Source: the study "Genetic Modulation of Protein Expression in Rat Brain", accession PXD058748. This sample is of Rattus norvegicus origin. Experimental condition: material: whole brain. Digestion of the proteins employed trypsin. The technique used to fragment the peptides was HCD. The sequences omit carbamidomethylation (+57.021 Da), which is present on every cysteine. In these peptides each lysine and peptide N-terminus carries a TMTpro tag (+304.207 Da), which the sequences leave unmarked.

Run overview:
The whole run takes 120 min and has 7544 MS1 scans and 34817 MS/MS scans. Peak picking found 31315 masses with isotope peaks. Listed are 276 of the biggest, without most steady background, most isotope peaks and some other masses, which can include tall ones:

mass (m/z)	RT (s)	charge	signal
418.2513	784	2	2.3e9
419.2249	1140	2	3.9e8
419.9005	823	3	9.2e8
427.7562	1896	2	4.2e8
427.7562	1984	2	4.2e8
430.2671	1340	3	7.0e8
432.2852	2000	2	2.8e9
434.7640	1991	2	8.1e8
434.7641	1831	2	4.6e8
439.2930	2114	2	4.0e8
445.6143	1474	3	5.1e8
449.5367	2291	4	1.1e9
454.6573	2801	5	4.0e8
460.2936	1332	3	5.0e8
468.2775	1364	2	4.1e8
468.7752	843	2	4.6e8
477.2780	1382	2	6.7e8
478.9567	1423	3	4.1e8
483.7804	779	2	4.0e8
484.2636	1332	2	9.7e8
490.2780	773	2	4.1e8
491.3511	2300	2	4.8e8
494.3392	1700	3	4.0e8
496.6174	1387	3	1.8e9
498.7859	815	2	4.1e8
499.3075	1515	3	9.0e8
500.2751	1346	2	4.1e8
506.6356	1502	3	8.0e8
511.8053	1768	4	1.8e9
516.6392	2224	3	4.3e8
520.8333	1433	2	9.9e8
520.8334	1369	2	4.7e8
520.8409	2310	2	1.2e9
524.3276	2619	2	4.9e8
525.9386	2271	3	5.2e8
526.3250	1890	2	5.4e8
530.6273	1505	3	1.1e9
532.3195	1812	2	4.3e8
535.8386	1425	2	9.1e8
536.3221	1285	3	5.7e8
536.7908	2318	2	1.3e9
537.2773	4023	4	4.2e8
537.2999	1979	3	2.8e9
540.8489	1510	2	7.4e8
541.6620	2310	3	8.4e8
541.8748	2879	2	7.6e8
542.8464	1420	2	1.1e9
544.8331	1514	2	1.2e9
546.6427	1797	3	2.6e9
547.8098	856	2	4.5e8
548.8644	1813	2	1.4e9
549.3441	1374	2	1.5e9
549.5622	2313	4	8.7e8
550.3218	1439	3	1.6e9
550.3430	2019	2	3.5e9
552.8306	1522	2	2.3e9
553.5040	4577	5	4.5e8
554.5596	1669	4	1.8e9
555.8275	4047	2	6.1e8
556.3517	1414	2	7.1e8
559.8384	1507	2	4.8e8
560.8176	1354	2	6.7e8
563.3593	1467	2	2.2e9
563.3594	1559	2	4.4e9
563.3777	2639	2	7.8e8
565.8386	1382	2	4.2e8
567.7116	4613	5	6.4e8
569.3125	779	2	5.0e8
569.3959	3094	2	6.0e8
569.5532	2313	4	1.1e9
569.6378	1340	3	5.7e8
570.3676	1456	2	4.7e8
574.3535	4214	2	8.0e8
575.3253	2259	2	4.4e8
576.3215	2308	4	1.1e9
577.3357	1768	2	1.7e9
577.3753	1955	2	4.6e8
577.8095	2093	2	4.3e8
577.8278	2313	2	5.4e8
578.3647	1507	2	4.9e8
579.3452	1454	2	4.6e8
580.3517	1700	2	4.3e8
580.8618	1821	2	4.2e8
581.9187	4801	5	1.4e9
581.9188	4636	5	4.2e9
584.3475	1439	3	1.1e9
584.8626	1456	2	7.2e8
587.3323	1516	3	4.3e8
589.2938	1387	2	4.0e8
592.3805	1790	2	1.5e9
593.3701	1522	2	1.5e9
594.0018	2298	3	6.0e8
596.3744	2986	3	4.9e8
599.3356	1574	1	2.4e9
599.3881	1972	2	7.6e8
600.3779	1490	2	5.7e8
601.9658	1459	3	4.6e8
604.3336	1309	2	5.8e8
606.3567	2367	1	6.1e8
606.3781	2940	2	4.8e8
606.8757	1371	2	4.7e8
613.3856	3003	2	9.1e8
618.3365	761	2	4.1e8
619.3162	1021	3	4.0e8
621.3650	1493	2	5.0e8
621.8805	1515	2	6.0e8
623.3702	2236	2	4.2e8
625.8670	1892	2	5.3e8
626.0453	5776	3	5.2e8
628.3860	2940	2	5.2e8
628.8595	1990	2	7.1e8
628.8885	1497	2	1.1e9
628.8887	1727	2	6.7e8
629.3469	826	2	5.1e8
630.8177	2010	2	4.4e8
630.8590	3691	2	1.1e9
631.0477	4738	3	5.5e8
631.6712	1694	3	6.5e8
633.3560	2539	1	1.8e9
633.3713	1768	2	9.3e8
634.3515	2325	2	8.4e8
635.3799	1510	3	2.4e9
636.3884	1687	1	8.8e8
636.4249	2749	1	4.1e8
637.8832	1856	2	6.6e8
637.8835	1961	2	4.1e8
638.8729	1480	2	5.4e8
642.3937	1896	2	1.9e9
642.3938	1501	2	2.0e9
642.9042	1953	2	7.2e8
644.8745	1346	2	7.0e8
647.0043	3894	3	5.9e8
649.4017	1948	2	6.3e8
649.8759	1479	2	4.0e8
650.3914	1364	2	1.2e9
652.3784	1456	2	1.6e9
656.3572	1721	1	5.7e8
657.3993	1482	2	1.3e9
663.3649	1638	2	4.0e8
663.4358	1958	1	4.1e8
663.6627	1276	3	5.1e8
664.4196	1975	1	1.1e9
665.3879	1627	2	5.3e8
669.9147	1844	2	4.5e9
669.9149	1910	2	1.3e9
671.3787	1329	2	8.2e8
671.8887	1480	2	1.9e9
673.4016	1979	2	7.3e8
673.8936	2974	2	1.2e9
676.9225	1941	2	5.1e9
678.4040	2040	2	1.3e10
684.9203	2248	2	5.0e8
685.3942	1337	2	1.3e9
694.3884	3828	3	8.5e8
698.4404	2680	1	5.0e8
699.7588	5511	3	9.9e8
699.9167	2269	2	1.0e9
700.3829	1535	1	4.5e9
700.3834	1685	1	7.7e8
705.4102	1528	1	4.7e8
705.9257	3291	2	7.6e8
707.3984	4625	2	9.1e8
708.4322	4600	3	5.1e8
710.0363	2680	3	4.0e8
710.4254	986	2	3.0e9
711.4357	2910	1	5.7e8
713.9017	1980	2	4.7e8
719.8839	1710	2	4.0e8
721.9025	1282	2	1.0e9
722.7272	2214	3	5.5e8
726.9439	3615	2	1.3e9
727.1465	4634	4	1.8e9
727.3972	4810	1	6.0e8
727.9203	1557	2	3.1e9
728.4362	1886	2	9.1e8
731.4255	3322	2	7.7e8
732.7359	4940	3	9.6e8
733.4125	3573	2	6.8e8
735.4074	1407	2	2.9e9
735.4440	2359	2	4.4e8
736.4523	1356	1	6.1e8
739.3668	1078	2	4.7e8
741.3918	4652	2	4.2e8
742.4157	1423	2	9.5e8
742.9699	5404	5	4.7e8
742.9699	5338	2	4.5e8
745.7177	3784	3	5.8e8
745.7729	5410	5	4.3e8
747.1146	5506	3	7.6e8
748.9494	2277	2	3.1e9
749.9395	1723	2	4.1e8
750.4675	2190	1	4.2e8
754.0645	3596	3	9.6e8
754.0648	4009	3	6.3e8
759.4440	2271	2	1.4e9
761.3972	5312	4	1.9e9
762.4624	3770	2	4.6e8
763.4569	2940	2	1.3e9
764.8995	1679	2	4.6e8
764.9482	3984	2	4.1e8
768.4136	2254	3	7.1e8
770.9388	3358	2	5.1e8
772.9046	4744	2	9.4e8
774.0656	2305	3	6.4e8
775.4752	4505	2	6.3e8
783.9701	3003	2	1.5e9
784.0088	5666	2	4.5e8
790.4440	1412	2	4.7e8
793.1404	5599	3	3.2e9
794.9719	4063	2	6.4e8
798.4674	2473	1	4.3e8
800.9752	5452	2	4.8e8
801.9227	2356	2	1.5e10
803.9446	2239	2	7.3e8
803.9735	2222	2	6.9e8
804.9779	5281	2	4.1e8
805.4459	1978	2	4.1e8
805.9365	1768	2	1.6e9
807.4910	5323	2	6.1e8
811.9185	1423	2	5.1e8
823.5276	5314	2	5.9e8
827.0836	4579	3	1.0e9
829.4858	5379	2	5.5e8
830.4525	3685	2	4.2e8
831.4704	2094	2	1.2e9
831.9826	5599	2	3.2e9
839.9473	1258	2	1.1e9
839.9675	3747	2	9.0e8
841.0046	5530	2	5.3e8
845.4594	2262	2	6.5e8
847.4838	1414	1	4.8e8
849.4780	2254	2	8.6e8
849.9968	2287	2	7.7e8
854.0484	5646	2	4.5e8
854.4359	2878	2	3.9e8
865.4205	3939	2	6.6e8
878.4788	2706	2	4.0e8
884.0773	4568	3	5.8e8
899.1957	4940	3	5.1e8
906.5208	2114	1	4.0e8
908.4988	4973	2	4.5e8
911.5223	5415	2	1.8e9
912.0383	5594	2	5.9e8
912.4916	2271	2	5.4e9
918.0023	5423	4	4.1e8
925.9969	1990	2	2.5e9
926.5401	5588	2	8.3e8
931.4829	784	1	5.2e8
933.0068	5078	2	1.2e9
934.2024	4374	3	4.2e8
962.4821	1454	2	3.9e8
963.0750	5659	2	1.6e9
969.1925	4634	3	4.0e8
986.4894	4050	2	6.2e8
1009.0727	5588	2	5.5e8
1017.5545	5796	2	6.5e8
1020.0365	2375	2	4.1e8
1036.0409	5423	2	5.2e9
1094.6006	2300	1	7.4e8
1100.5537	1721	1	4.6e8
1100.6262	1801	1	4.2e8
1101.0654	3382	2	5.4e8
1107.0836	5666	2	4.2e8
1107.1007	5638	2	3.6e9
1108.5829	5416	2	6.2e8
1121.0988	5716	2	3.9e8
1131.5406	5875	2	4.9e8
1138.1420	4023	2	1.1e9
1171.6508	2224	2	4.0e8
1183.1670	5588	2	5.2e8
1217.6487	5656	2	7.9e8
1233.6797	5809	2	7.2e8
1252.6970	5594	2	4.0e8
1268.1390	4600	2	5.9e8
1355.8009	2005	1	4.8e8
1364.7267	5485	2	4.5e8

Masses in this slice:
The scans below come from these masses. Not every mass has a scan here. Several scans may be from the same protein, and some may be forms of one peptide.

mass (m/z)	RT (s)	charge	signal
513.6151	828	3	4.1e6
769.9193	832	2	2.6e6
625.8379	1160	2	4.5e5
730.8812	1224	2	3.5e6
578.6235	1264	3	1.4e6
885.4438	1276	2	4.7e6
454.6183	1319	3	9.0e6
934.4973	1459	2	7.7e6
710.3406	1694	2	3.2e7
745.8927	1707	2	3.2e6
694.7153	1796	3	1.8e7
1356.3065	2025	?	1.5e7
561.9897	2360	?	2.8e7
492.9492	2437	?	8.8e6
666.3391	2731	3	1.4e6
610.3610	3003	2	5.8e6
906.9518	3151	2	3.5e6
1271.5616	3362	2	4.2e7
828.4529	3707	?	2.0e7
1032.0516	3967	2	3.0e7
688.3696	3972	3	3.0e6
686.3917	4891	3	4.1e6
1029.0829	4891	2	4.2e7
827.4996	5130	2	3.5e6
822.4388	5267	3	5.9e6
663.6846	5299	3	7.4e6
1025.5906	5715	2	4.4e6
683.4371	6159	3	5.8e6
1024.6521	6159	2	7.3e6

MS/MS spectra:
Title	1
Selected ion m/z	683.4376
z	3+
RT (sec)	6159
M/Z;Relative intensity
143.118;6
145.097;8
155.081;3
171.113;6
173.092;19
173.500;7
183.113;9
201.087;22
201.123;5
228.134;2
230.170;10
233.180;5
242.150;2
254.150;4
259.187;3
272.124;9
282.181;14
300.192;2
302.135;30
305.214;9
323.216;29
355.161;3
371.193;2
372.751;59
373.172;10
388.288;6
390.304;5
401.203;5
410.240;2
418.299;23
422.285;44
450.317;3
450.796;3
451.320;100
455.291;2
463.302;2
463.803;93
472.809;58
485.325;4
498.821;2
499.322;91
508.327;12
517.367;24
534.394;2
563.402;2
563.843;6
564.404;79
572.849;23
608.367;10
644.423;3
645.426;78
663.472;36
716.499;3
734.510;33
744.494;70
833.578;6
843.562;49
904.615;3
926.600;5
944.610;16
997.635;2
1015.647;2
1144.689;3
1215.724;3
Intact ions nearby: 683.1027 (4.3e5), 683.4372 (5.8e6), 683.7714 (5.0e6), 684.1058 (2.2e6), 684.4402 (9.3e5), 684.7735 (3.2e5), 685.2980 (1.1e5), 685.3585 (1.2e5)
Rank 1: IVQVVTAEAVAVLK
Confidence: firm
Fragment annotation: 451.32 (y1+); 564.40 (y2+); 645.43 (b3+); 744.49 (b4+); 843.56 (b5+); 663.47 (y3+); 734.51 (y4+); 302.14 (internal TAE); 517.37 (b2+); 418.30 (b1+); 201.09 (internal AE); 173.09 (internal TA); 944.61 (b6+); 282.18 (internal VVT-H2O); 508.33 (y7-H2O++); 373.17 (internal TAEA); 305.21 (cleaved tag); 183.11 (internal VT-H2O); 272.12 (internal AEA); 145.10 (internal TA-CO); 171.11 (internal AV); 833.58 (y5+); 143.12 (internal AV-CO); 201.12 (internal VT); 390.30 (a1+); 401.20 (internal VTAE); 926.60 (b6-H2O+); 1144.69 (b8+); 716.50 (y4-H2O+); 904.62 (y6+); 1215.72 (b9+); 155.08 (internal TA-H2O); 997.64 (b7-H2O+); 300.19 (internal VVT); 1015.65 (b7+); 371.19 (internal AEAV); 242.15 (internal AVA); 228.13 (internal VQ)

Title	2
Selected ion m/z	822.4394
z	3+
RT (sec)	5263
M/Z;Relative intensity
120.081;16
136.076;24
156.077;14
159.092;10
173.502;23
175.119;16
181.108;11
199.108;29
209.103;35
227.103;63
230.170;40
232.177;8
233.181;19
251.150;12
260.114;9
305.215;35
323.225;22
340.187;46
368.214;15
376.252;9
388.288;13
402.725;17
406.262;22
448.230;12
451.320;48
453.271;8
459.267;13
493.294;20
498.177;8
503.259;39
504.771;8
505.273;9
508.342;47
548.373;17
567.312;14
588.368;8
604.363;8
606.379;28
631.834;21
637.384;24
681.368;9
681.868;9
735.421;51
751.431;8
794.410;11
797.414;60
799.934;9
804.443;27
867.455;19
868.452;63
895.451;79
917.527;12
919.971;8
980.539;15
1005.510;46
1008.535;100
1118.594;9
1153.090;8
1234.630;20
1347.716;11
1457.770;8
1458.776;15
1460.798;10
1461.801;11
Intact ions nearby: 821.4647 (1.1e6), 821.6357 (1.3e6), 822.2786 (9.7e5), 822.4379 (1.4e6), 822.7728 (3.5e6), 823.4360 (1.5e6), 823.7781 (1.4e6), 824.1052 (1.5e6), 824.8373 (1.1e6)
Rank 1: TSIECLPELIHACEGK
Confidence: firm
Fragment annotation: 1008.54 (b6+); 895.45 (b5+); 868.45 (y5+); 227.10 (internal PE); 797.41 (y4+); 735.42 (b4+); 451.32 (y1+); 508.34 (y2+); 340.19 (internal LPE); 1005.51 (y6+); 503.26 (y6++); 305.22 (cleaved tag); 209.10 (internal HA); 199.11 (internal PE-CO); 606.38 (b3+); 637.38 (y3+); 406.26 (b1+); 493.29 (b2+); 1234.63 (b8+); 867.46 (a5+); 980.54 (a6+); 1458.78 (y10+ 13C); 251.15 (internal IH); 181.11 (internal HA-CO); 1461.80 (b10+ 13C); 1347.72 (b9+); 1460.80 (b10+); 1118.59 (y7+); 453.27 (internal LPEL); 1457.77 (y10+); 588.37 (b3-H2O+); 498.18 (internal HACE)

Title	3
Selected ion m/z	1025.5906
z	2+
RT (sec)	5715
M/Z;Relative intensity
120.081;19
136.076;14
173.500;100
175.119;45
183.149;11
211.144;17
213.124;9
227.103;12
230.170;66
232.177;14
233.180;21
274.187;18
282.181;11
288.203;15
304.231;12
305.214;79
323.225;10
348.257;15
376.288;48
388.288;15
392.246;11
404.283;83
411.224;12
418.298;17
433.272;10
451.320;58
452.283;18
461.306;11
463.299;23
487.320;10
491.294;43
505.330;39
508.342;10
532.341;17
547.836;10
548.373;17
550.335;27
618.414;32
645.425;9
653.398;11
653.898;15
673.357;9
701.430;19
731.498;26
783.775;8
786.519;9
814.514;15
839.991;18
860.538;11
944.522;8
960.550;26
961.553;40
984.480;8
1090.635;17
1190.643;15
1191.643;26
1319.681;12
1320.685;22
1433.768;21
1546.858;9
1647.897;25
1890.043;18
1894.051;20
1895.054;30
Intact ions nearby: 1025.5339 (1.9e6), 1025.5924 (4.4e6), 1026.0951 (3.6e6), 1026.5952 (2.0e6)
Rank 1: VTLIETEPLAEYVIR
Confidence: firm
Fragment annotation: 404.28 (b1+); 305.21 (cleaved tag); 376.29 (a1+); 175.12 (y1+); 505.33 (b2+); 618.41 (b3+); 550.34 (y4+); 960.55 (y8+); 731.50 (b4+); 1090.64 (b7+); 1190.64 (y10+); 288.20 (y2+); 136.08 (imm(Y)); 1319.68 (y11+); 411.22 (internal EPLA); 282.18 (internal PLA); 860.54 (b5+); 487.32 (b2-H2O+); 673.36 (internal PLAEYV)

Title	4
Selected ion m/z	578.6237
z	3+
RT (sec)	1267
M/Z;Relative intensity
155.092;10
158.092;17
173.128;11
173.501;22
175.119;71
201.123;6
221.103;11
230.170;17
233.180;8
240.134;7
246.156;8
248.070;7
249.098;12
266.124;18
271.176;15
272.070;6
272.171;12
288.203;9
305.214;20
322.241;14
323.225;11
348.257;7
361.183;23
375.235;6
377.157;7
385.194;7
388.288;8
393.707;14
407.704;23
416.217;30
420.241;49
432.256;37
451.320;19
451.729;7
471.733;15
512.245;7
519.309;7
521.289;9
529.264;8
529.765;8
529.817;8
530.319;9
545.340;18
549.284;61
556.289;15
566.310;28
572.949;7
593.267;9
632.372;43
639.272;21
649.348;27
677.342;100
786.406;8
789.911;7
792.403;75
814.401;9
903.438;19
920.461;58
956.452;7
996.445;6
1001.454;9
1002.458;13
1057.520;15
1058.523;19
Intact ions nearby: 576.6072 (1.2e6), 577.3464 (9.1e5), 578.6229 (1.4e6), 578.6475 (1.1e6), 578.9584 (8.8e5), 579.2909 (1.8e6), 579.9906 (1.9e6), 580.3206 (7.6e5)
Rank 1: DEQHQCSLGSLR
Confidence: firm
Fragment annotation: 677.34 (b3+); 792.40 (y7+); 175.12 (y1+); 549.28 (b2+); 920.46 (y8+); 420.24 (b1+); 632.37 (y6+); 432.26 (y4+); 649.35 (a3+); 407.70 (b4++); 305.21 (cleaved tag); 903.44 (y8-NH3+); 1058.52 (y9+ 13C); 545.34 (y5+); 266.12 (internal QH); 158.09 (y1-NH3+); 471.73 (b5++); 271.18 (y2-NH3+); 1057.52 (y9+); 173.13 (internal SL-CO); 521.29 (a2+); 814.40 (b4+); 288.20 (y2+); 786.41 (a4+); 529.77 (y9++ 13C); 529.26 (y9++); 451.73 (y8-H2O++); 248.07 (internal CS); 572.95 (precursor-NH3+++); 201.12 (internal SL); 375.24 (y3+)

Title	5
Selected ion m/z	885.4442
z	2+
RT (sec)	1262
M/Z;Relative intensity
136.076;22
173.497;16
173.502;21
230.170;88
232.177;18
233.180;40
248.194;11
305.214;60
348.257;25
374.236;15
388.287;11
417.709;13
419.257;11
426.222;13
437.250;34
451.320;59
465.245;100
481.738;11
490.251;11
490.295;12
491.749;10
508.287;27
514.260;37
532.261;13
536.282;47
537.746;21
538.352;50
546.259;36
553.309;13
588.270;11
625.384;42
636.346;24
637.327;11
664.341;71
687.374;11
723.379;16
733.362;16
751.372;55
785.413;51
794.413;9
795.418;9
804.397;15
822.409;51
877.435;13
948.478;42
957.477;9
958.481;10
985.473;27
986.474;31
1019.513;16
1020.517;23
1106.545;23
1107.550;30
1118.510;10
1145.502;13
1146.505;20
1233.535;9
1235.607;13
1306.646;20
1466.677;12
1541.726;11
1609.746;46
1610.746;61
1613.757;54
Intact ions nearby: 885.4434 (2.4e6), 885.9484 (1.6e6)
Rank 1: CAQSAYCSSK
Confidence: firm
Fragment annotation: 465.25 (b1+); 664.34 (b3+); 305.21 (cleaved tag); 451.32 (y1+); 751.37 (b4+); 785.41 (y4+); 822.41 (b5+); 538.35 (y2+); 536.28 (b2+); 948.48 (y5+); 625.38 (y3+); 437.25 (a1+); 986.47 (b6+ 13C); 1107.55 (y7+ 13C); 508.29 (a2+); 985.47 (b6+); 636.35 (a3+); 1106.55 (y7+); 136.08 (imm(Y)); 1019.51 (y6+); 733.36 (b4-H2O+); 723.38 (a4+); 804.40 (b5-H2O+); 1145.50 (b7+); 958.48 (a6+ 13C); 794.41 (a5+); 957.48 (a6+)

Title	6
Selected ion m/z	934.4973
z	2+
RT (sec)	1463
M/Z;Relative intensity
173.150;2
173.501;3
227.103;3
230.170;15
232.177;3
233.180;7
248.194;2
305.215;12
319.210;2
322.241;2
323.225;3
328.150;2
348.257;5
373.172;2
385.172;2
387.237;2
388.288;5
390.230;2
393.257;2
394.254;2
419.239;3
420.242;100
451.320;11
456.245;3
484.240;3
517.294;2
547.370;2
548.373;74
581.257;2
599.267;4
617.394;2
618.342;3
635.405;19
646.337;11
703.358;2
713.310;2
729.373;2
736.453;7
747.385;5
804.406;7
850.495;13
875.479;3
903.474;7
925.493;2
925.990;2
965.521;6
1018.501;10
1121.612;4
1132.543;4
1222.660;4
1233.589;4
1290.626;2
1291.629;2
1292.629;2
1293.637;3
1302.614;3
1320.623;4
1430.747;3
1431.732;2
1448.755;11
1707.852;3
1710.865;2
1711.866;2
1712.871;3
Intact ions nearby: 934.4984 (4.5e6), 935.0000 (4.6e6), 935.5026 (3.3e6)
Rank 1: DPETGVDNTSPK
Confidence: firm
Fragment annotation: 420.24 (b1+); 548.37 (y2+); 635.41 (y3+); 850.50 (y5+); 305.22 (cleaved tag); 451.32 (y1+); 646.34 (b3+); 1448.76 (y11+); 1018.50 (b7+); 903.47 (b6+); 804.41 (b5+); 736.45 (y4+); 965.52 (y6+); 747.39 (b4+); 1233.59 (b9+); 1121.61 (y8+); 1320.62 (b10+); 1132.54 (b8+); 599.27 (internal PETGVD); 1222.66 (y9+); 875.48 (a6+); 227.10 (internal PE); 1293.64 (a10+ 13C); 1302.61 (b10-H2O+); 484.24 (internal PETGV); 1430.75 (y11-H2O+); 618.34 (a3+); 328.15 (internal PET); 1431.73 (y11-NH3+); 925.99 (precursor-NH3++); 517.29 (b2+); 617.39 (y3-H2O+); 729.37 (b4-H2O+); 1292.63 (a10+); 925.49 (precursor-H2O++); 385.17 (internal PETG); 373.17 (internal TGVD)

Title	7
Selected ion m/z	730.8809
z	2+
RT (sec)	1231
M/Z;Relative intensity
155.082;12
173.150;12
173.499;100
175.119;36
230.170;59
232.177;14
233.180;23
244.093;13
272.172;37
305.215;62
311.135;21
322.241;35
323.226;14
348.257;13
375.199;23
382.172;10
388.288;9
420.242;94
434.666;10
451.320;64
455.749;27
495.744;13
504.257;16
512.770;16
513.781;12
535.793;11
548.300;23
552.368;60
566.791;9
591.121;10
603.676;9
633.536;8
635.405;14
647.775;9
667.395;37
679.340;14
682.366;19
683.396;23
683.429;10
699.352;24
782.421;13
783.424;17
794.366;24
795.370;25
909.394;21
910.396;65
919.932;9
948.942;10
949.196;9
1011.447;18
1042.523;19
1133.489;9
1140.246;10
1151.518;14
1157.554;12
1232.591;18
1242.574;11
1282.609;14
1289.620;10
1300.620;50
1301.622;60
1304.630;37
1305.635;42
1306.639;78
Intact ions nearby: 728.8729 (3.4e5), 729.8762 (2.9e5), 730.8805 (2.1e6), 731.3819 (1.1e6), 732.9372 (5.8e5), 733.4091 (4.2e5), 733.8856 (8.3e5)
Rank 1: DQMDDTK
Confidence: firm
Fragment annotation: 420.24 (b1+); 451.32 (y1+); 305.22 (cleaved tag); 552.37 (y2+); 667.40 (y3+); 794.37 (b4+); 548.30 (b2+); 909.39 (b5+); 679.34 (b3+); 782.42 (y4+)

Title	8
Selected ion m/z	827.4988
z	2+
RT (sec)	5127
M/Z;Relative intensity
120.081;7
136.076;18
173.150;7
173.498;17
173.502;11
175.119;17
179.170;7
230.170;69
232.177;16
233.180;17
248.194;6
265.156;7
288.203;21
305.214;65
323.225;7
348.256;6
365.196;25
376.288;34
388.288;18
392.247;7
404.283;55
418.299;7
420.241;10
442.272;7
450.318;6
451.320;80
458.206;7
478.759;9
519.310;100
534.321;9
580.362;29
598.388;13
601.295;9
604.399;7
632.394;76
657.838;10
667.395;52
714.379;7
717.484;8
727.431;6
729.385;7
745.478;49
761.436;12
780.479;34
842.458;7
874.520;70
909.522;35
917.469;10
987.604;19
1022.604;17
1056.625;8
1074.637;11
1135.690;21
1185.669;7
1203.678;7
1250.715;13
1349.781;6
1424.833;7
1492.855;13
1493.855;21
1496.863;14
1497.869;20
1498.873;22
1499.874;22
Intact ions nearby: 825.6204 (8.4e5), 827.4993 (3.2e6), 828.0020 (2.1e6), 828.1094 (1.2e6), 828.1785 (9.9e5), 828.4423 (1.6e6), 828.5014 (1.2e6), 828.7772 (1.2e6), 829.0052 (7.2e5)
Rank 1: VDLIELSEK
Confidence: firm
Fragment annotation: 519.31 (b2+); 451.32 (y1+); 632.39 (b3+); 874.52 (b5+); 305.21 (cleaved tag); 404.28 (b1+); 667.40 (y3+); 745.48 (b4+); 909.52 (y5+); 376.29 (a1+); 780.48 (y4+); 580.36 (y2+); 1135.69 (y7+); 987.60 (b6+); 1022.60 (y6+); 1250.72 (y8+); 1074.64 (b7+); 1056.63 (b7-H2O+); 717.48 (a4+); 1203.68 (b8+); 604.40 (a3+); 1185.67 (b8-H2O+)

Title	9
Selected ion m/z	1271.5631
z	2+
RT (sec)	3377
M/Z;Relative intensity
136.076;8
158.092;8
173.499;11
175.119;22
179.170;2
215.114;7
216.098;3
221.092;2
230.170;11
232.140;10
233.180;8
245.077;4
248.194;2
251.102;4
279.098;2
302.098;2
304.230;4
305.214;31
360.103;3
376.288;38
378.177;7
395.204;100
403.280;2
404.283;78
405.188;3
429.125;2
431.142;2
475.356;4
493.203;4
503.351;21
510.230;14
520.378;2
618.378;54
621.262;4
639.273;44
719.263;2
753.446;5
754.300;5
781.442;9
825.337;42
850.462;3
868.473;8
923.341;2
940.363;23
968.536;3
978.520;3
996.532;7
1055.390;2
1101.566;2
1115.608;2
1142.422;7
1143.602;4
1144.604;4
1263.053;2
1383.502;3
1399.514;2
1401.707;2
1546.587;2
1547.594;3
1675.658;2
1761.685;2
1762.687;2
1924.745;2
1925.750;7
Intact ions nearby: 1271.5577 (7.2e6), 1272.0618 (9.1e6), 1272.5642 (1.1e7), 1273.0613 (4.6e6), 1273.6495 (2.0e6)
Rank 1: VVDYSQFQESDDADEDYGR
Confidence: firm
Fragment annotation: 395.20 (y3+); 404.28 (b1+); 618.38 (b3+); 639.27 (y5+); 825.34 (y7+); 376.29 (a1+); 305.21 (cleaved tag); 940.36 (y8+); 175.12 (y1+); 503.35 (b2+); 510.23 (y4+); 232.14 (y2+); 781.44 (b4+); 868.47 (b5+); 136.08 (imm(Y)); 158.09 (y1-NH3+); 996.53 (b6+); 1142.42 (y10+); 378.18 (y3-NH3+); 215.11 (y2-NH3+); 753.45 (a4+); 754.30 (y6+); 251.10 (internal YS); 493.20 (y4-NH3+); 1144.60 (b7+ 13C); 1143.60 (b7+); 475.36 (a2+); 245.08 (internal DE); 621.26 (y5-H2O+); 360.10 (internal DED); 850.46 (b5-H2O+); 216.10 (internal SQ); 968.54 (a6+); 1547.59 (y13+ 13C); 978.52 (b6-H2O+); 1055.39 (y9+); 1762.69 (y15+ 13C); 1263.05 (precursor-NH3++); 1115.61 (a7+); 302.10 (internal DDA); 431.14 (internal DADE); 221.09 (internal YG); 1399.51 (y12+); 1761.69 (y15+); 279.10 (internal DY); 923.34 (y8-NH3+); 1924.75 (y16+); 1546.59 (y13+)

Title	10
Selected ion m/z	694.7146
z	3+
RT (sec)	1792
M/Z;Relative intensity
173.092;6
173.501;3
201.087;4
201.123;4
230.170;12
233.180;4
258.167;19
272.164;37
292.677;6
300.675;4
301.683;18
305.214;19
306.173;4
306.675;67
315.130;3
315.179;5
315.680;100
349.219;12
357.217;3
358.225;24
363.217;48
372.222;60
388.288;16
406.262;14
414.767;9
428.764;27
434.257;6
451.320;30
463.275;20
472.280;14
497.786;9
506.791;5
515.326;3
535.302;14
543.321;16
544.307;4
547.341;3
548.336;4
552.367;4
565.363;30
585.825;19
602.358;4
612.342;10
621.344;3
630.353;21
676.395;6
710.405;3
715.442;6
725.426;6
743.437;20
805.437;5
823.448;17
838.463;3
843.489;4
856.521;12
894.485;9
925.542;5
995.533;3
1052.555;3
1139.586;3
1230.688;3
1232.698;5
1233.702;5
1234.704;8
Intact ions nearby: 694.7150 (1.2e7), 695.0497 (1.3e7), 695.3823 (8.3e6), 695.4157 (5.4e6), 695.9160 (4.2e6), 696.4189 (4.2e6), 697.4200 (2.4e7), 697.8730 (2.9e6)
Rank 1: THSLLSSGTAEENK
Confidence: firm
Fragment annotation: 315.68 (b3++); 306.68 (b3-H2O++); 372.22 (b4++); 363.22 (b4-H2O++); 272.16 (b2++); 565.36 (y2+); 451.32 (y1+); 428.76 (b5++); 630.35 (b3+); 743.44 (b4+); 463.28 (b6-H2O++); 585.83 (b9-H2O++); 305.21 (cleaved tag); 823.45 (y4+); 543.32 (b2+); 472.28 (b6++); 406.26 (b1+); 535.30 (b8-H2O++); 856.52 (b5+); 612.34 (b3-H2O+); 894.49 (y5+); 676.40 (y3-H2O+); 725.43 (b4-H2O+); 173.09 (internal TA); 715.44 (a4+); 805.44 (y4-H2O+); 506.79 (b7-H2O++); 925.54 (b6-H2O+); 548.34 (y2-NH3+); 201.12 (internal SL); 201.09 (internal AE); 602.36 (a3+); 544.31 (b8++); 621.34 (b10-H2O++); 515.33 (a2+); 1052.56 (y7+); 995.53 (y6+); 1139.59 (y8+)

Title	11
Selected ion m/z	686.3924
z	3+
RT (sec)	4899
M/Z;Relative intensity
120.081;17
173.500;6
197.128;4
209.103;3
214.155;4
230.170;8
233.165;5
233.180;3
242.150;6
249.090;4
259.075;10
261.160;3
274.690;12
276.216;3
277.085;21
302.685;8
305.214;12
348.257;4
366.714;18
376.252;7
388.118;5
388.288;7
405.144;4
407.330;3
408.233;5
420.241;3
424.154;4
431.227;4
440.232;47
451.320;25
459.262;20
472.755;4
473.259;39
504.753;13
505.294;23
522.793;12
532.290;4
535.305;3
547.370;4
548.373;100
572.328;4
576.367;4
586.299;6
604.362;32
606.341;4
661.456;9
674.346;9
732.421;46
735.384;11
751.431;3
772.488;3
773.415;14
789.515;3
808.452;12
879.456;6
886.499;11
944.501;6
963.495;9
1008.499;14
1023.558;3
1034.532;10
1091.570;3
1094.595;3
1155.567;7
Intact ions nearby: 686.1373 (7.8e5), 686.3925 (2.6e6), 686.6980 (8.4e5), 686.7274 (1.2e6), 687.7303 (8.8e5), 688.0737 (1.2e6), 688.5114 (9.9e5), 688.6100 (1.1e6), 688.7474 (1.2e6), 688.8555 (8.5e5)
Rank 1: AEVQM[Oxidation]EFIQLPK
Confidence: firm
Fragment annotation: 548.37 (y2+); 732.42 (b4+); 604.36 (b3+); 451.32 (y1+); 505.29 (b2+); 277.09 (internal M[Oxidation]E); 120.08 (imm(F)); 1008.50 (b6+); 274.69 (y2++); 305.21 (cleaved tag); 259.08 (internal M[Oxidation]E-H2O); 661.46 (y3+); 376.25 (b1+); 1155.57 (b7+); 242.15 (internal IQ); 879.46 (b5+); 944.50 (b6-CH4SO+); 233.17 (internal FI-CO); 214.16 (internal IQ-CO); 576.37 (a3+); 348.26 (a1+); 249.09 (internal M[Oxidation]E-CO); 405.14 (internal QM[Oxidation]E); 424.15 (internal M[Oxidation]EF); 772.49 (y4-NH3+); 789.52 (y4+); 1091.57 (b7-CH4SO+); 261.16 (internal FI)

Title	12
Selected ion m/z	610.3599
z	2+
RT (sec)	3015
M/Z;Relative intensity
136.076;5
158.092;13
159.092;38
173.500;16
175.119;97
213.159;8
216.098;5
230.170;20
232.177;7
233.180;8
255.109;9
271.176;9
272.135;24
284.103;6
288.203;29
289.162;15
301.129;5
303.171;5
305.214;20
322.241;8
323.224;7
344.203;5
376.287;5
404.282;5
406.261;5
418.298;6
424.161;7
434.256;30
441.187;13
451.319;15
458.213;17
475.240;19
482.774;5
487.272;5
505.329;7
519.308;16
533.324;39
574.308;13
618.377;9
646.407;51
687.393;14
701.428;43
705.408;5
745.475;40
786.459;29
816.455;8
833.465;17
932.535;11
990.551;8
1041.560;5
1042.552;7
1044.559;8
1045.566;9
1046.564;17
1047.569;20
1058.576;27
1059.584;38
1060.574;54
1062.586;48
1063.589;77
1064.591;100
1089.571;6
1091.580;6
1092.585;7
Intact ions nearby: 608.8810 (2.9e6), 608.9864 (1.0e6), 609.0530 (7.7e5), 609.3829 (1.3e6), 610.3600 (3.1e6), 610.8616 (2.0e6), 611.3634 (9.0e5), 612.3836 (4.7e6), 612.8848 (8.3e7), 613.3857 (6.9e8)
Rank 1: EVIVWNR
Confidence: good
Fragment annotation: 175.12 (y1+); 646.41 (b3+); 745.48 (b4+); 533.32 (b2+); 159.09 (imm(W)); 434.26 (b1+); 786.46 (y6+); 272.14 (y2-NH3+); 305.21 (cleaved tag); 475.24 (y3+); 458.21 (y3-NH3+); 289.16 (y2+); 687.39 (y5+); 158.09 (y1-NH3+); 574.31 (y4+); 505.33 (a2+); 344.20 (y5++); 406.26 (a1+)

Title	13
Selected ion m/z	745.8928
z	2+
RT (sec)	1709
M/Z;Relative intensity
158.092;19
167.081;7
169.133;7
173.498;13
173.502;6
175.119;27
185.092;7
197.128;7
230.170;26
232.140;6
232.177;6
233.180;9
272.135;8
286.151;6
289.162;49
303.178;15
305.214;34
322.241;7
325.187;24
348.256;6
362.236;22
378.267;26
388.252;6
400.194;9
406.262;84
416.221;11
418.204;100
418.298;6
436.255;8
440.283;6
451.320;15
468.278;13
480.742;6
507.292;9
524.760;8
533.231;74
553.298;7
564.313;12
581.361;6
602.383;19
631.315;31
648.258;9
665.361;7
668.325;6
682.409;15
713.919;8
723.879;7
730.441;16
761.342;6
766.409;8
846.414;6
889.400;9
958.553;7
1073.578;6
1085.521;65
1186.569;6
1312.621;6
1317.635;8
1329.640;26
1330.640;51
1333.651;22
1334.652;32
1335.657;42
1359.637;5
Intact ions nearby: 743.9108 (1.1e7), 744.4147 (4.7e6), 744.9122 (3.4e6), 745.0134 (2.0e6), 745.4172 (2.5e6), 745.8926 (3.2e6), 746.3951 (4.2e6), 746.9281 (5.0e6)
Rank 1: TPVQLDDEGGR
Confidence: firm
Fragment annotation: 418.20 (y4+); 406.26 (b1+); 533.23 (y5+); 1085.52 (y10+); 289.16 (y3+); 305.21 (cleaved tag); 175.12 (y1+); 378.27 (a1+); 325.19 (internal PVQ); 602.38 (b3+); 158.09 (y1-NH3+); 730.44 (b4+); 400.19 (y4-H2O+); 889.40 (y8+); 648.26 (y6+); 272.14 (y3-NH3+); 553.30 (internal PVQLD); 169.13 (internal PV-CO); 197.13 (internal PV); 958.55 (b6+); 232.14 (y2+); 1073.58 (b7+); 761.34 (y7+); 668.33 (internal PVQLDD)

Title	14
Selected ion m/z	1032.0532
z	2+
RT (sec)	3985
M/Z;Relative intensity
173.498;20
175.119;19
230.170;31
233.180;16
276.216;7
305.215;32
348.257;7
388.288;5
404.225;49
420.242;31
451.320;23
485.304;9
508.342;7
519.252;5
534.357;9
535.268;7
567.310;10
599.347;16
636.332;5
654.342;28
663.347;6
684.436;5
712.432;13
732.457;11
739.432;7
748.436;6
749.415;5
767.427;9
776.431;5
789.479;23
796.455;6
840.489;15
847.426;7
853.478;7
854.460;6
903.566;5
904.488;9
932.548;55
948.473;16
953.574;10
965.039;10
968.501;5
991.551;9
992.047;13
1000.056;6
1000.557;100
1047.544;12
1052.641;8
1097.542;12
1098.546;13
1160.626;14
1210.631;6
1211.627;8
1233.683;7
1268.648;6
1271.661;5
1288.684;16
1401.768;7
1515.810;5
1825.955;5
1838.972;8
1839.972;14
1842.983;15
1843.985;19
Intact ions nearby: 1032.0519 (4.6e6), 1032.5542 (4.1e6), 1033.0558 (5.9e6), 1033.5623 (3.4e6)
Rank 1: DFSISGGELGPTM[Oxidation]K
Confidence: firm
Fragment annotation: 305.22 (cleaved tag); 420.24 (b1+); 654.34 (b3+); 451.32 (y1+); 789.48 (y5-CH4SO+); 1098.55 (b8+ 13C); 1097.54 (b8+); 732.46 (y4-CH4SO+); 567.31 (b2+); 534.36 (y2-CH4SO+); 767.43 (b4+); 1211.63 (b9+ 13C); 739.43 (a4+); 853.48 (y5+); 854.46 (b5+); 1000.06 (precursor-CH4SO++); 796.46 (y4+); 1210.63 (b9+); 968.50 (b7+); 749.42 (b4-H2O+); 636.33 (b3-H2O+)

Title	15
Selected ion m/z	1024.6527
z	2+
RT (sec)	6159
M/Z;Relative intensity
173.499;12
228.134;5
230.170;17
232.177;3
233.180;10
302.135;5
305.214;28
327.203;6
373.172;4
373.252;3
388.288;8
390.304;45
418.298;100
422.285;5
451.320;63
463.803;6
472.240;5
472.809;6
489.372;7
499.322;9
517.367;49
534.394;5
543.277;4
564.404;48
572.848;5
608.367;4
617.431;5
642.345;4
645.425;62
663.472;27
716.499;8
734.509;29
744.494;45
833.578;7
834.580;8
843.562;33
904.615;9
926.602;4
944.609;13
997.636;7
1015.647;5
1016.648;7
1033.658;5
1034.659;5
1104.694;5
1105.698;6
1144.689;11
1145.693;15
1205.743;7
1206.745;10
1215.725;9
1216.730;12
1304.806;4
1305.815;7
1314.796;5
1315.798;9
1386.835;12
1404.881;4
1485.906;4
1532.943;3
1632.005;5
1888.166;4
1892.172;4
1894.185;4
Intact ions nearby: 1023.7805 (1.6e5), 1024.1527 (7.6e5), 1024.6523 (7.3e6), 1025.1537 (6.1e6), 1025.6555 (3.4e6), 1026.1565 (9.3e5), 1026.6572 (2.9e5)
Same neutral mass as scan 1, in a different charge state and at about the same time. Recurring here: scan 1's b8+, b9+, y1+, y2+, y3+, y4+, y5+ and y6+.
Rank 1: IVQVVTAEAVAVLK
Confidence: firm
Fragment annotation: 418.30 (b1+); 451.32 (y1+); 645.43 (b3+); 517.37 (b2+); 564.40 (y2+); 744.49 (b4+); 390.30 (a1+); 843.56 (b5+); 734.51 (y4+); 305.21 (cleaved tag); 663.47 (y3+); 1145.69 (b8+ 13C); 944.61 (b6+); 1216.73 (b9+ 13C); 1144.69 (b8+); 1206.75 (y9+ 13C); 1215.73 (b9+); 904.62 (y6+); 716.50 (y4-H2O+); 997.64 (b7-H2O+); 833.58 (y5+); 1205.74 (y9+); 489.37 (a2+); 327.20 (internal VQV); 1105.70 (y8+ 13C); 1104.69 (y8+); 1314.80 (b10+); 1034.66 (y7+ 13C); 1033.66 (y7+); 617.43 (a3+); 228.13 (internal VQ); 1015.65 (b7+); 302.14 (internal TAE); 926.60 (b6-H2O+); 373.17 (internal TAEA); 1304.81 (y10+)

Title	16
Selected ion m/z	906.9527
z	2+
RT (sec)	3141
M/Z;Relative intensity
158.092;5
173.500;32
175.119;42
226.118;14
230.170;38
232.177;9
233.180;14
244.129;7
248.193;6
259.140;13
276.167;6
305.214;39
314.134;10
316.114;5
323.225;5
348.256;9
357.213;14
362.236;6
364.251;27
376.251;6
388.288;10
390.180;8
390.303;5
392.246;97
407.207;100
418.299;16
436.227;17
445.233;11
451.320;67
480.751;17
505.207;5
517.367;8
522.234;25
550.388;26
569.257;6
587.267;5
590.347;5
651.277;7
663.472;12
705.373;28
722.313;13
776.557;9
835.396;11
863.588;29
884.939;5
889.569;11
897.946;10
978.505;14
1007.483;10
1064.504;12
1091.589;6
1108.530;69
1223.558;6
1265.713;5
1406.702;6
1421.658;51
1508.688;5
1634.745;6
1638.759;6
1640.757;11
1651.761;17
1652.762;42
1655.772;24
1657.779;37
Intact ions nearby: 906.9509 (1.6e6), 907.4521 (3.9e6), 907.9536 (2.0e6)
Rank 1: SPTDTTALAEDMTR
Confidence: firm
Fragment annotation: 407.21 (y3+); 392.25 (b1+); 1108.53 (y10+); 1421.66 (y13+); 175.12 (y1+); 305.21 (cleaved tag); 705.37 (b4+); 364.25 (a1+); 522.23 (y4+); 357.21 (internal TALA); 978.51 (b7+); 259.14 (y2-NH3+); 722.31 (y6+); 835.40 (y7+); 314.13 (internal PTD); 1007.48 (y9+); 897.95 (precursor-H2O++); 390.18 (y3-NH3+); 651.28 (y5+); 1091.59 (b8+); 1406.70 (b11+); 1223.56 (y11+); 276.17 (y2+); 316.11 (internal AED); 590.35 (b3+); 587.27 (internal PTDTTA); 505.21 (y4-NH3+); 158.09 (y1-NH3+)

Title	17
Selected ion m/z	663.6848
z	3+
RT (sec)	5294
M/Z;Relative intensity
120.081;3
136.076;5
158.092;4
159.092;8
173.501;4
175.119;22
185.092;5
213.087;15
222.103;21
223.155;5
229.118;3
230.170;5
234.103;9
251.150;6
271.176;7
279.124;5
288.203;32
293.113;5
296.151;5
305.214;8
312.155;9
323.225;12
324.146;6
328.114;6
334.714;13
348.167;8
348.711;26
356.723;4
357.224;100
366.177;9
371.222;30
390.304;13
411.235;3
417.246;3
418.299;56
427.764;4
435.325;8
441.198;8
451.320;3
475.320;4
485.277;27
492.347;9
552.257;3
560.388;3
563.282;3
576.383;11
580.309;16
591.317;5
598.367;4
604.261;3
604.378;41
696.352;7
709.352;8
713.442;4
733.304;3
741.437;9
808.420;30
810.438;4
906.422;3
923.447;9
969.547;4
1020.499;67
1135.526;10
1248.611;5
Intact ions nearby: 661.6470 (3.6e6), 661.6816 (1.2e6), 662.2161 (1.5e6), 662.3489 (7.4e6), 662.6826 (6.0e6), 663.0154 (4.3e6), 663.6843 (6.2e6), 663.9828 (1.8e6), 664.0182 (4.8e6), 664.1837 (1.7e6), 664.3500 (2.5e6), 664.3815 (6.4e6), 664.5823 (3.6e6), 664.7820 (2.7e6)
Rank 1: LWHLDPDVEYEIR
Confidence: firm
Fragment annotation: 1020.50 (y8+); 418.30 (b1+); 604.38 (b2+); 288.20 (y2+); 371.22 (b3++); 808.42 (y6+); 485.28 (b5++); 175.12 (y1+); 580.31 (y4+); 213.09 (internal DP); 390.30 (a1+); 576.38 (a2+); 1135.53 (y9+); 923.45 (y7+); 366.18 (internal HLD); 741.44 (b3+); 312.16 (internal PDV); 709.35 (y5+); 159.09 (imm(W)); 305.21 (cleaved tag); 441.20 (internal LDPD); 271.18 (y2-NH3+); 328.11 (internal DPD); 324.15 (internal WH); 251.15 (internal HL); 1248.61 (y10+); 293.11 (internal EY); 296.15 (internal WH-CO); 223.16 (internal HL-CO); 591.32 (b7++); 185.09 (internal DP-CO); 136.08 (imm(Y)); 427.76 (b4++); 713.44 (a3+); 158.09 (y1-NH3+); 969.55 (b5+); 552.26 (internal WHLD); 733.30 (internal PDVEYE); 229.12 (internal LD); 563.28 (y4-NH3+); 604.26 (internal PDVEY); 417.25 (y3+); 906.42 (y7-NH3+)

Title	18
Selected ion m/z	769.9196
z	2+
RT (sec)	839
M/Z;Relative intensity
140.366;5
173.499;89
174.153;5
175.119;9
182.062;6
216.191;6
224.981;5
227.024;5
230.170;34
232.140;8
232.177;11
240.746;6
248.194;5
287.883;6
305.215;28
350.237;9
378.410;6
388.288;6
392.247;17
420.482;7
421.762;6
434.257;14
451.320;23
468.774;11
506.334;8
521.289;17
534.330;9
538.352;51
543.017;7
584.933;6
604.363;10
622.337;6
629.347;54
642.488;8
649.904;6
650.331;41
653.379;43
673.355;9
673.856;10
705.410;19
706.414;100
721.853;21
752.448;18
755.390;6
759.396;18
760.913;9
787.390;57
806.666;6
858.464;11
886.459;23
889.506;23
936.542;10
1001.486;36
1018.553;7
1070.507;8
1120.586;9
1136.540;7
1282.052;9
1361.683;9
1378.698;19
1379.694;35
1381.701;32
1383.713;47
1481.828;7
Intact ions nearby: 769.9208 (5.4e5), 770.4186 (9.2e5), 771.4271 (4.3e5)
Rank 1: SEEHVDSK
Confidence: firm
Fragment annotation: 787.39 (b4+); 538.35 (y2+); 653.38 (y3+); 650.33 (b3+); 1001.49 (b6+); 305.22 (cleaved tag); 886.46 (b5+); 451.32 (y1+); 889.51 (y5+); 759.40 (a4+); 752.45 (y4+); 521.29 (b2+); 392.25 (b1+); 858.46 (a5+); 760.91 (precursor-H2O++); 1070.51 (b7-H2O+); 1018.55 (y6+); 622.34 (a3+)

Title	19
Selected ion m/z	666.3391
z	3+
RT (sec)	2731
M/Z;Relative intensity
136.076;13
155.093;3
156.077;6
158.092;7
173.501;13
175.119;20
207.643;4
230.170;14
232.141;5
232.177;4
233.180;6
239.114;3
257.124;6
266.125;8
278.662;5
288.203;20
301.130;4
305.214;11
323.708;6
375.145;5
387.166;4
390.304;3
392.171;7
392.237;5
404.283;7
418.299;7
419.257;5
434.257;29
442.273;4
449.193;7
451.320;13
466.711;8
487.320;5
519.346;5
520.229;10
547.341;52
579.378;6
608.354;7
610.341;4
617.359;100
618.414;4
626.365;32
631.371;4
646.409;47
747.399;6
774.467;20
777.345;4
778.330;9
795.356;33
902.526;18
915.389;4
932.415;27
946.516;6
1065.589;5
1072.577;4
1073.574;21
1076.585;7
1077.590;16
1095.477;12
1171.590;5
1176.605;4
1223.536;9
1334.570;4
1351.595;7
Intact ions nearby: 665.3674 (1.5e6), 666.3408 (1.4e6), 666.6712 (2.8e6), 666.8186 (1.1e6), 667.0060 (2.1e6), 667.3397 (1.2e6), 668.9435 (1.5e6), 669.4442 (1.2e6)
Rank 1: ELVQQYHQFQCGR
Confidence: firm
Fragment annotation: 547.34 (b2+); 646.41 (b3+); 795.36 (y6+); 434.26 (b1+); 932.42 (y7+); 175.12 (y1+); 774.47 (b4+); 902.53 (b5+); 136.08 (imm(Y)); 1095.48 (y8+); 305.21 (cleaved tag); 520.23 (y4+); 778.33 (y6-NH3+); 1223.54 (y9+); 466.71 (y7++); 266.13 (internal HQ); 1351.60 (y10+); 158.09 (y1-NH3+); 392.17 (y3+); 257.12 (internal QQ); 375.15 (y3-NH3+); 232.14 (y2+); 1065.59 (b6+); 519.35 (a2+); 915.39 (y7-NH3+); 618.41 (a3+); 301.13 (internal YH); 1334.57 (y10-NH3+)

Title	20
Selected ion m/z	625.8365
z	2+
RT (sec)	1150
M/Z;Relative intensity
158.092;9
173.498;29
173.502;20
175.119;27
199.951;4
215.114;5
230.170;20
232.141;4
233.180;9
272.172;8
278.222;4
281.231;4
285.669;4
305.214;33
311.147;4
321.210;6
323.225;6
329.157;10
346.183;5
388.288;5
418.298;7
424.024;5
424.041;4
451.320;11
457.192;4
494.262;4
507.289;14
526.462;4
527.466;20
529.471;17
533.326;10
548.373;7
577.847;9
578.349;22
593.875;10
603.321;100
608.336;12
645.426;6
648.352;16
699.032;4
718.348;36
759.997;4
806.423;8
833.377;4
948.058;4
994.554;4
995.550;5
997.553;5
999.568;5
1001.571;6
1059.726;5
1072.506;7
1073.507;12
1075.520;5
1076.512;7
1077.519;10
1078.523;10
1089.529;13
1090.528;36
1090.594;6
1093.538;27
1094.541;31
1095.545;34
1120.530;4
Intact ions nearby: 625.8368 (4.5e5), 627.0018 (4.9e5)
Rank 1: IDDGTVNGR
Confidence: good
Fragment annotation: 603.32 (y6+); 718.35 (y7+); 305.21 (cleaved tag); 175.12 (y1+); 648.35 (b3+); 533.33 (b2+); 329.16 (y3-NH3+); 158.09 (y1-NH3+); 806.42 (b5+); 418.30 (b1+); 346.18 (y3+); 215.11 (y2-NH3+); 232.14 (y2+); 833.38 (y8+)

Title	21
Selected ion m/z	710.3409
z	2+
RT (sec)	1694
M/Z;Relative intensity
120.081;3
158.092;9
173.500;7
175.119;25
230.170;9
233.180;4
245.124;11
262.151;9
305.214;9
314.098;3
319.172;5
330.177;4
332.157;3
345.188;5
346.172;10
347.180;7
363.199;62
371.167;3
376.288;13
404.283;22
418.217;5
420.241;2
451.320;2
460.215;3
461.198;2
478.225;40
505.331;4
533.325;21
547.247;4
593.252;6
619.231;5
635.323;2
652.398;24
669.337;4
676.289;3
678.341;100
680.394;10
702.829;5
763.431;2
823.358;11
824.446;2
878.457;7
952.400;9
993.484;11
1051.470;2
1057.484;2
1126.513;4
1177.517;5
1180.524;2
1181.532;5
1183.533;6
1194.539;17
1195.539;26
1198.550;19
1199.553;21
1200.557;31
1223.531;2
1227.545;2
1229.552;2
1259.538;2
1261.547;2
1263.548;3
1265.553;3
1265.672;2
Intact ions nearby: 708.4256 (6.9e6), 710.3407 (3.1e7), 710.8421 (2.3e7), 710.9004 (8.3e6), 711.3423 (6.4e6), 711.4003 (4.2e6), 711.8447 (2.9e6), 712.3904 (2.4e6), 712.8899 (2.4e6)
Rank 1: VEFM[Oxidation]DDTSR
Confidence: firm
Fragment annotation: 678.34 (precursor-CH4SO++); 363.20 (y3+); 478.23 (y4+); 175.12 (y1+); 652.40 (a3+); 404.28 (b1+); 533.33 (b2+); 376.29 (a1+); 823.36 (y7-CH4SO+); 245.12 (y2-NH3+); 993.48 (b6-CH4SO+); 680.39 (b3+); 346.17 (y3-NH3+); 305.21 (cleaved tag); 158.09 (y1-NH3+); 952.40 (y8-CH4SO+); 262.15 (y2+); 878.46 (b5-CH4SO+); 593.25 (y5+); 345.19 (y3-H2O+); 505.33 (a2+); 460.22 (y4-H2O+); 120.08 (imm(F)); 676.29 (y6-CH4SO+); 1057.48 (b6+); 461.20 (y4-NH3+); 763.43 (b4-CH4SO+); 1227.55 (b8-H2O+)

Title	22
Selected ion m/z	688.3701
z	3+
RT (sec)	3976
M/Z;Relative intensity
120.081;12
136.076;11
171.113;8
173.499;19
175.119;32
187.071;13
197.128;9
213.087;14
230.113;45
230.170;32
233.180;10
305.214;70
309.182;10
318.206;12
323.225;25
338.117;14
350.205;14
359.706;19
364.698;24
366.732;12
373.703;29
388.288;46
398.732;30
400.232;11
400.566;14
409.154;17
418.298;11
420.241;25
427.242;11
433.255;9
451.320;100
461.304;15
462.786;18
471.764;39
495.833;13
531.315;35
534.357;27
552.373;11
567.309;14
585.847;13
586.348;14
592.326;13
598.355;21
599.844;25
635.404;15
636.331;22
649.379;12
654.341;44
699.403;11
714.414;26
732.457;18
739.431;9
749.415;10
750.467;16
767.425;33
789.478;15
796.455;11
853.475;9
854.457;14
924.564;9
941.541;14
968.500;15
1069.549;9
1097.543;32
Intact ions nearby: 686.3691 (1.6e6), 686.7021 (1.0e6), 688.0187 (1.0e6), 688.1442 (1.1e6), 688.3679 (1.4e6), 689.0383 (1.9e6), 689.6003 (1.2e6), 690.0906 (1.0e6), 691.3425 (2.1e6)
The same neutral mass as scan 14, in a different charge state and at about the same time. Recurring here: scan 14's b3+, b4+, b5+, b7+, b8+, y1+, y4+ and y5+.
Rank 1: DFSISGGELGPTM[Oxidation]K
Confidence: firm
Fragment annotation: 451.32 (y1+); 305.21 (cleaved tag); 654.34 (b3+); 767.43 (b4+); 1097.54 (b8+); 398.73 (y4++); 534.36 (y2-CH4SO+); 420.24 (b1+); 636.33 (b3-H2O+); 598.36 (y2+); 732.46 (y4-CH4SO+); 789.48 (y5-CH4SO+); 968.50 (b7+); 635.40 (y3-CH4SO+); 567.31 (b2+); 350.21 (y3++); 854.46 (b5+); 318.21 (y3-CH4SO++); 366.73 (y4-CH4SO++); 120.08 (imm(F)); 427.24 (y5++); 699.40 (y3+); 796.46 (y4+); 749.42 (b4-H2O+); 853.48 (y5+); 739.43 (a4+); 1069.55 (a8+)

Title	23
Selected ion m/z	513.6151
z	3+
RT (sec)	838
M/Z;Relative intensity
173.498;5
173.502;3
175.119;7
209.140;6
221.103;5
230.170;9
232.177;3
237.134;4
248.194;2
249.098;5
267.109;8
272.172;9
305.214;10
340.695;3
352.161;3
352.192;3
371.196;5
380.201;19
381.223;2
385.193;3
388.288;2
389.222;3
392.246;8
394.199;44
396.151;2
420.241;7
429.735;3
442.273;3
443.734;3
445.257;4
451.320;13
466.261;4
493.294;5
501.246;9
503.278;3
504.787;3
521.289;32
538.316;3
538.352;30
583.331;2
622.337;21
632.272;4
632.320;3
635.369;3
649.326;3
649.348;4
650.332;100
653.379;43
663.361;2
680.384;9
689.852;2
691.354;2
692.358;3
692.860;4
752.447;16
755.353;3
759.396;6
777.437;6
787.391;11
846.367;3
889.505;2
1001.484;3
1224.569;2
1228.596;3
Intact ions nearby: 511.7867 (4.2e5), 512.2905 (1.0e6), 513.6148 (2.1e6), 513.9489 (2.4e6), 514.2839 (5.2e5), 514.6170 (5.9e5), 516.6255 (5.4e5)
Same neutral mass as scan 18, in a different charge state and at about the same time. Shared peaks include scan 18's b3+, b4+, b6+, y1+, y2+, y3+, y4+ and y5+.
Rank 1: SEEHVDSK
Confidence: firm
Fragment annotation: 650.33 (b3+); 394.20 (b4++); 653.38 (y3+); 521.29 (b2+); 538.35 (y2+); 622.34 (a3+); 752.45 (y4+); 451.32 (y1+); 787.39 (b4+); 305.21 (cleaved tag); 501.25 (b6++); 392.25 (b1+); 267.11 (internal EH); 209.14 (internal HV-CO); 759.40 (a4+); 493.29 (a2+); 249.10 (internal EH-H2O); 237.13 (internal HV); 445.26 (y5++); 503.28 (b2-H2O+); 352.16 (internal HVD); 635.37 (y3-H2O+); 443.73 (b5++); 385.19 (b4-H2O++); 632.32 (b3-H2O+); 1001.48 (b6+); 889.51 (y5+); 396.15 (internal EEH)

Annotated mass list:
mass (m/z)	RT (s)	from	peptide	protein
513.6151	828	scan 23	SEEHVDSK	Map2
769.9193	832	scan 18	SEEHVDSK	Map2
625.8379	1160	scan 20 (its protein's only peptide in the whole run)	IDDGTVNGR	Bcl11a (rests on one peptide)
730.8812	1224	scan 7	DQMDDTK	Magi2
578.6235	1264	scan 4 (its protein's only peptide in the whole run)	DEQHQCSLGSLR	Esyt2 (rests on one peptide)
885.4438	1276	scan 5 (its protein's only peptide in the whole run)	CAQSAYCSSK	Mtmr9 (rests on one peptide)
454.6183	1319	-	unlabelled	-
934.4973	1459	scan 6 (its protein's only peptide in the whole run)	DPETGVDNTSPK	Gak (rests on one peptide)
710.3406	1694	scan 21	VEFM[Oxidation]DDTSR	Rps28
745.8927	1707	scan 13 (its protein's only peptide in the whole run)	TPVQLDDEGGR	Itpr2 (rests on one peptide)
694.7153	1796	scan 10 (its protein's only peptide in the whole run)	THSLLSSGTAEENK	Wipi1 (rests on one peptide)
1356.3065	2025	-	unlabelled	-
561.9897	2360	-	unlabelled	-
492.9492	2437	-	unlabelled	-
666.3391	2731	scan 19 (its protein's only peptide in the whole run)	ELVQQYHQFQCGR	Babam2 (rests on one peptide)
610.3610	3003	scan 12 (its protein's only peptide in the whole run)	EVIVWNR	Bpnt2 (rests on one peptide)
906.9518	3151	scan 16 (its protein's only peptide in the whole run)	SPTDTTALAEDMTR	Sh3bp1 (rests on one peptide)
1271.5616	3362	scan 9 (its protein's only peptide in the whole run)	VVDYSQFQESDDADEDYGR	Nucks1 (rests on one peptide)
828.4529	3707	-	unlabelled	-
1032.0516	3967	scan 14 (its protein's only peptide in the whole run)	DFSISGGELGPTM[Oxidation]K	Acsbg1 (rests on one peptide)
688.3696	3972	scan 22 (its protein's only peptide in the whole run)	DFSISGGELGPTM[Oxidation]K	Acsbg1 (rests on one peptide)
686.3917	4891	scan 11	AEVQM[Oxidation]EFIQLPK	Map2
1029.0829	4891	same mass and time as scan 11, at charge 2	AEVQM[Oxidation]EFIQLPK	Map2
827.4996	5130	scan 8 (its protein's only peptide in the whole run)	VDLIELSEK	Virma (rests on one peptide)
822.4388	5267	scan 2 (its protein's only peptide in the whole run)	TSIECLPELIHACEGK	Ascc3 (rests on one peptide)
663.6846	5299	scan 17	LWHLDPDVEYEIR	Ptprt
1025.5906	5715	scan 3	VTLIETEPLAEYVIR	Ptprt
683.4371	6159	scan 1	IVQVVTAEAVAVLK	Map2
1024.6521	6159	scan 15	IVQVVTAEAVAVLK	Map2

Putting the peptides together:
- Scans 1, 11, 15, 18 and 23: 3 peptides of Microtubule-associated protein 2 (Map2, P15146). These scans cover residues 94-107, 970-977 and 1197-1208 of its 1861 residues.
- Scans 3 and 17: 2 peptides of protein-tyrosine-phosphatase (Ptprt, A0ABK0M3K7). These scans cover residues 351-363 and 1055-1069 of its 1483 residues.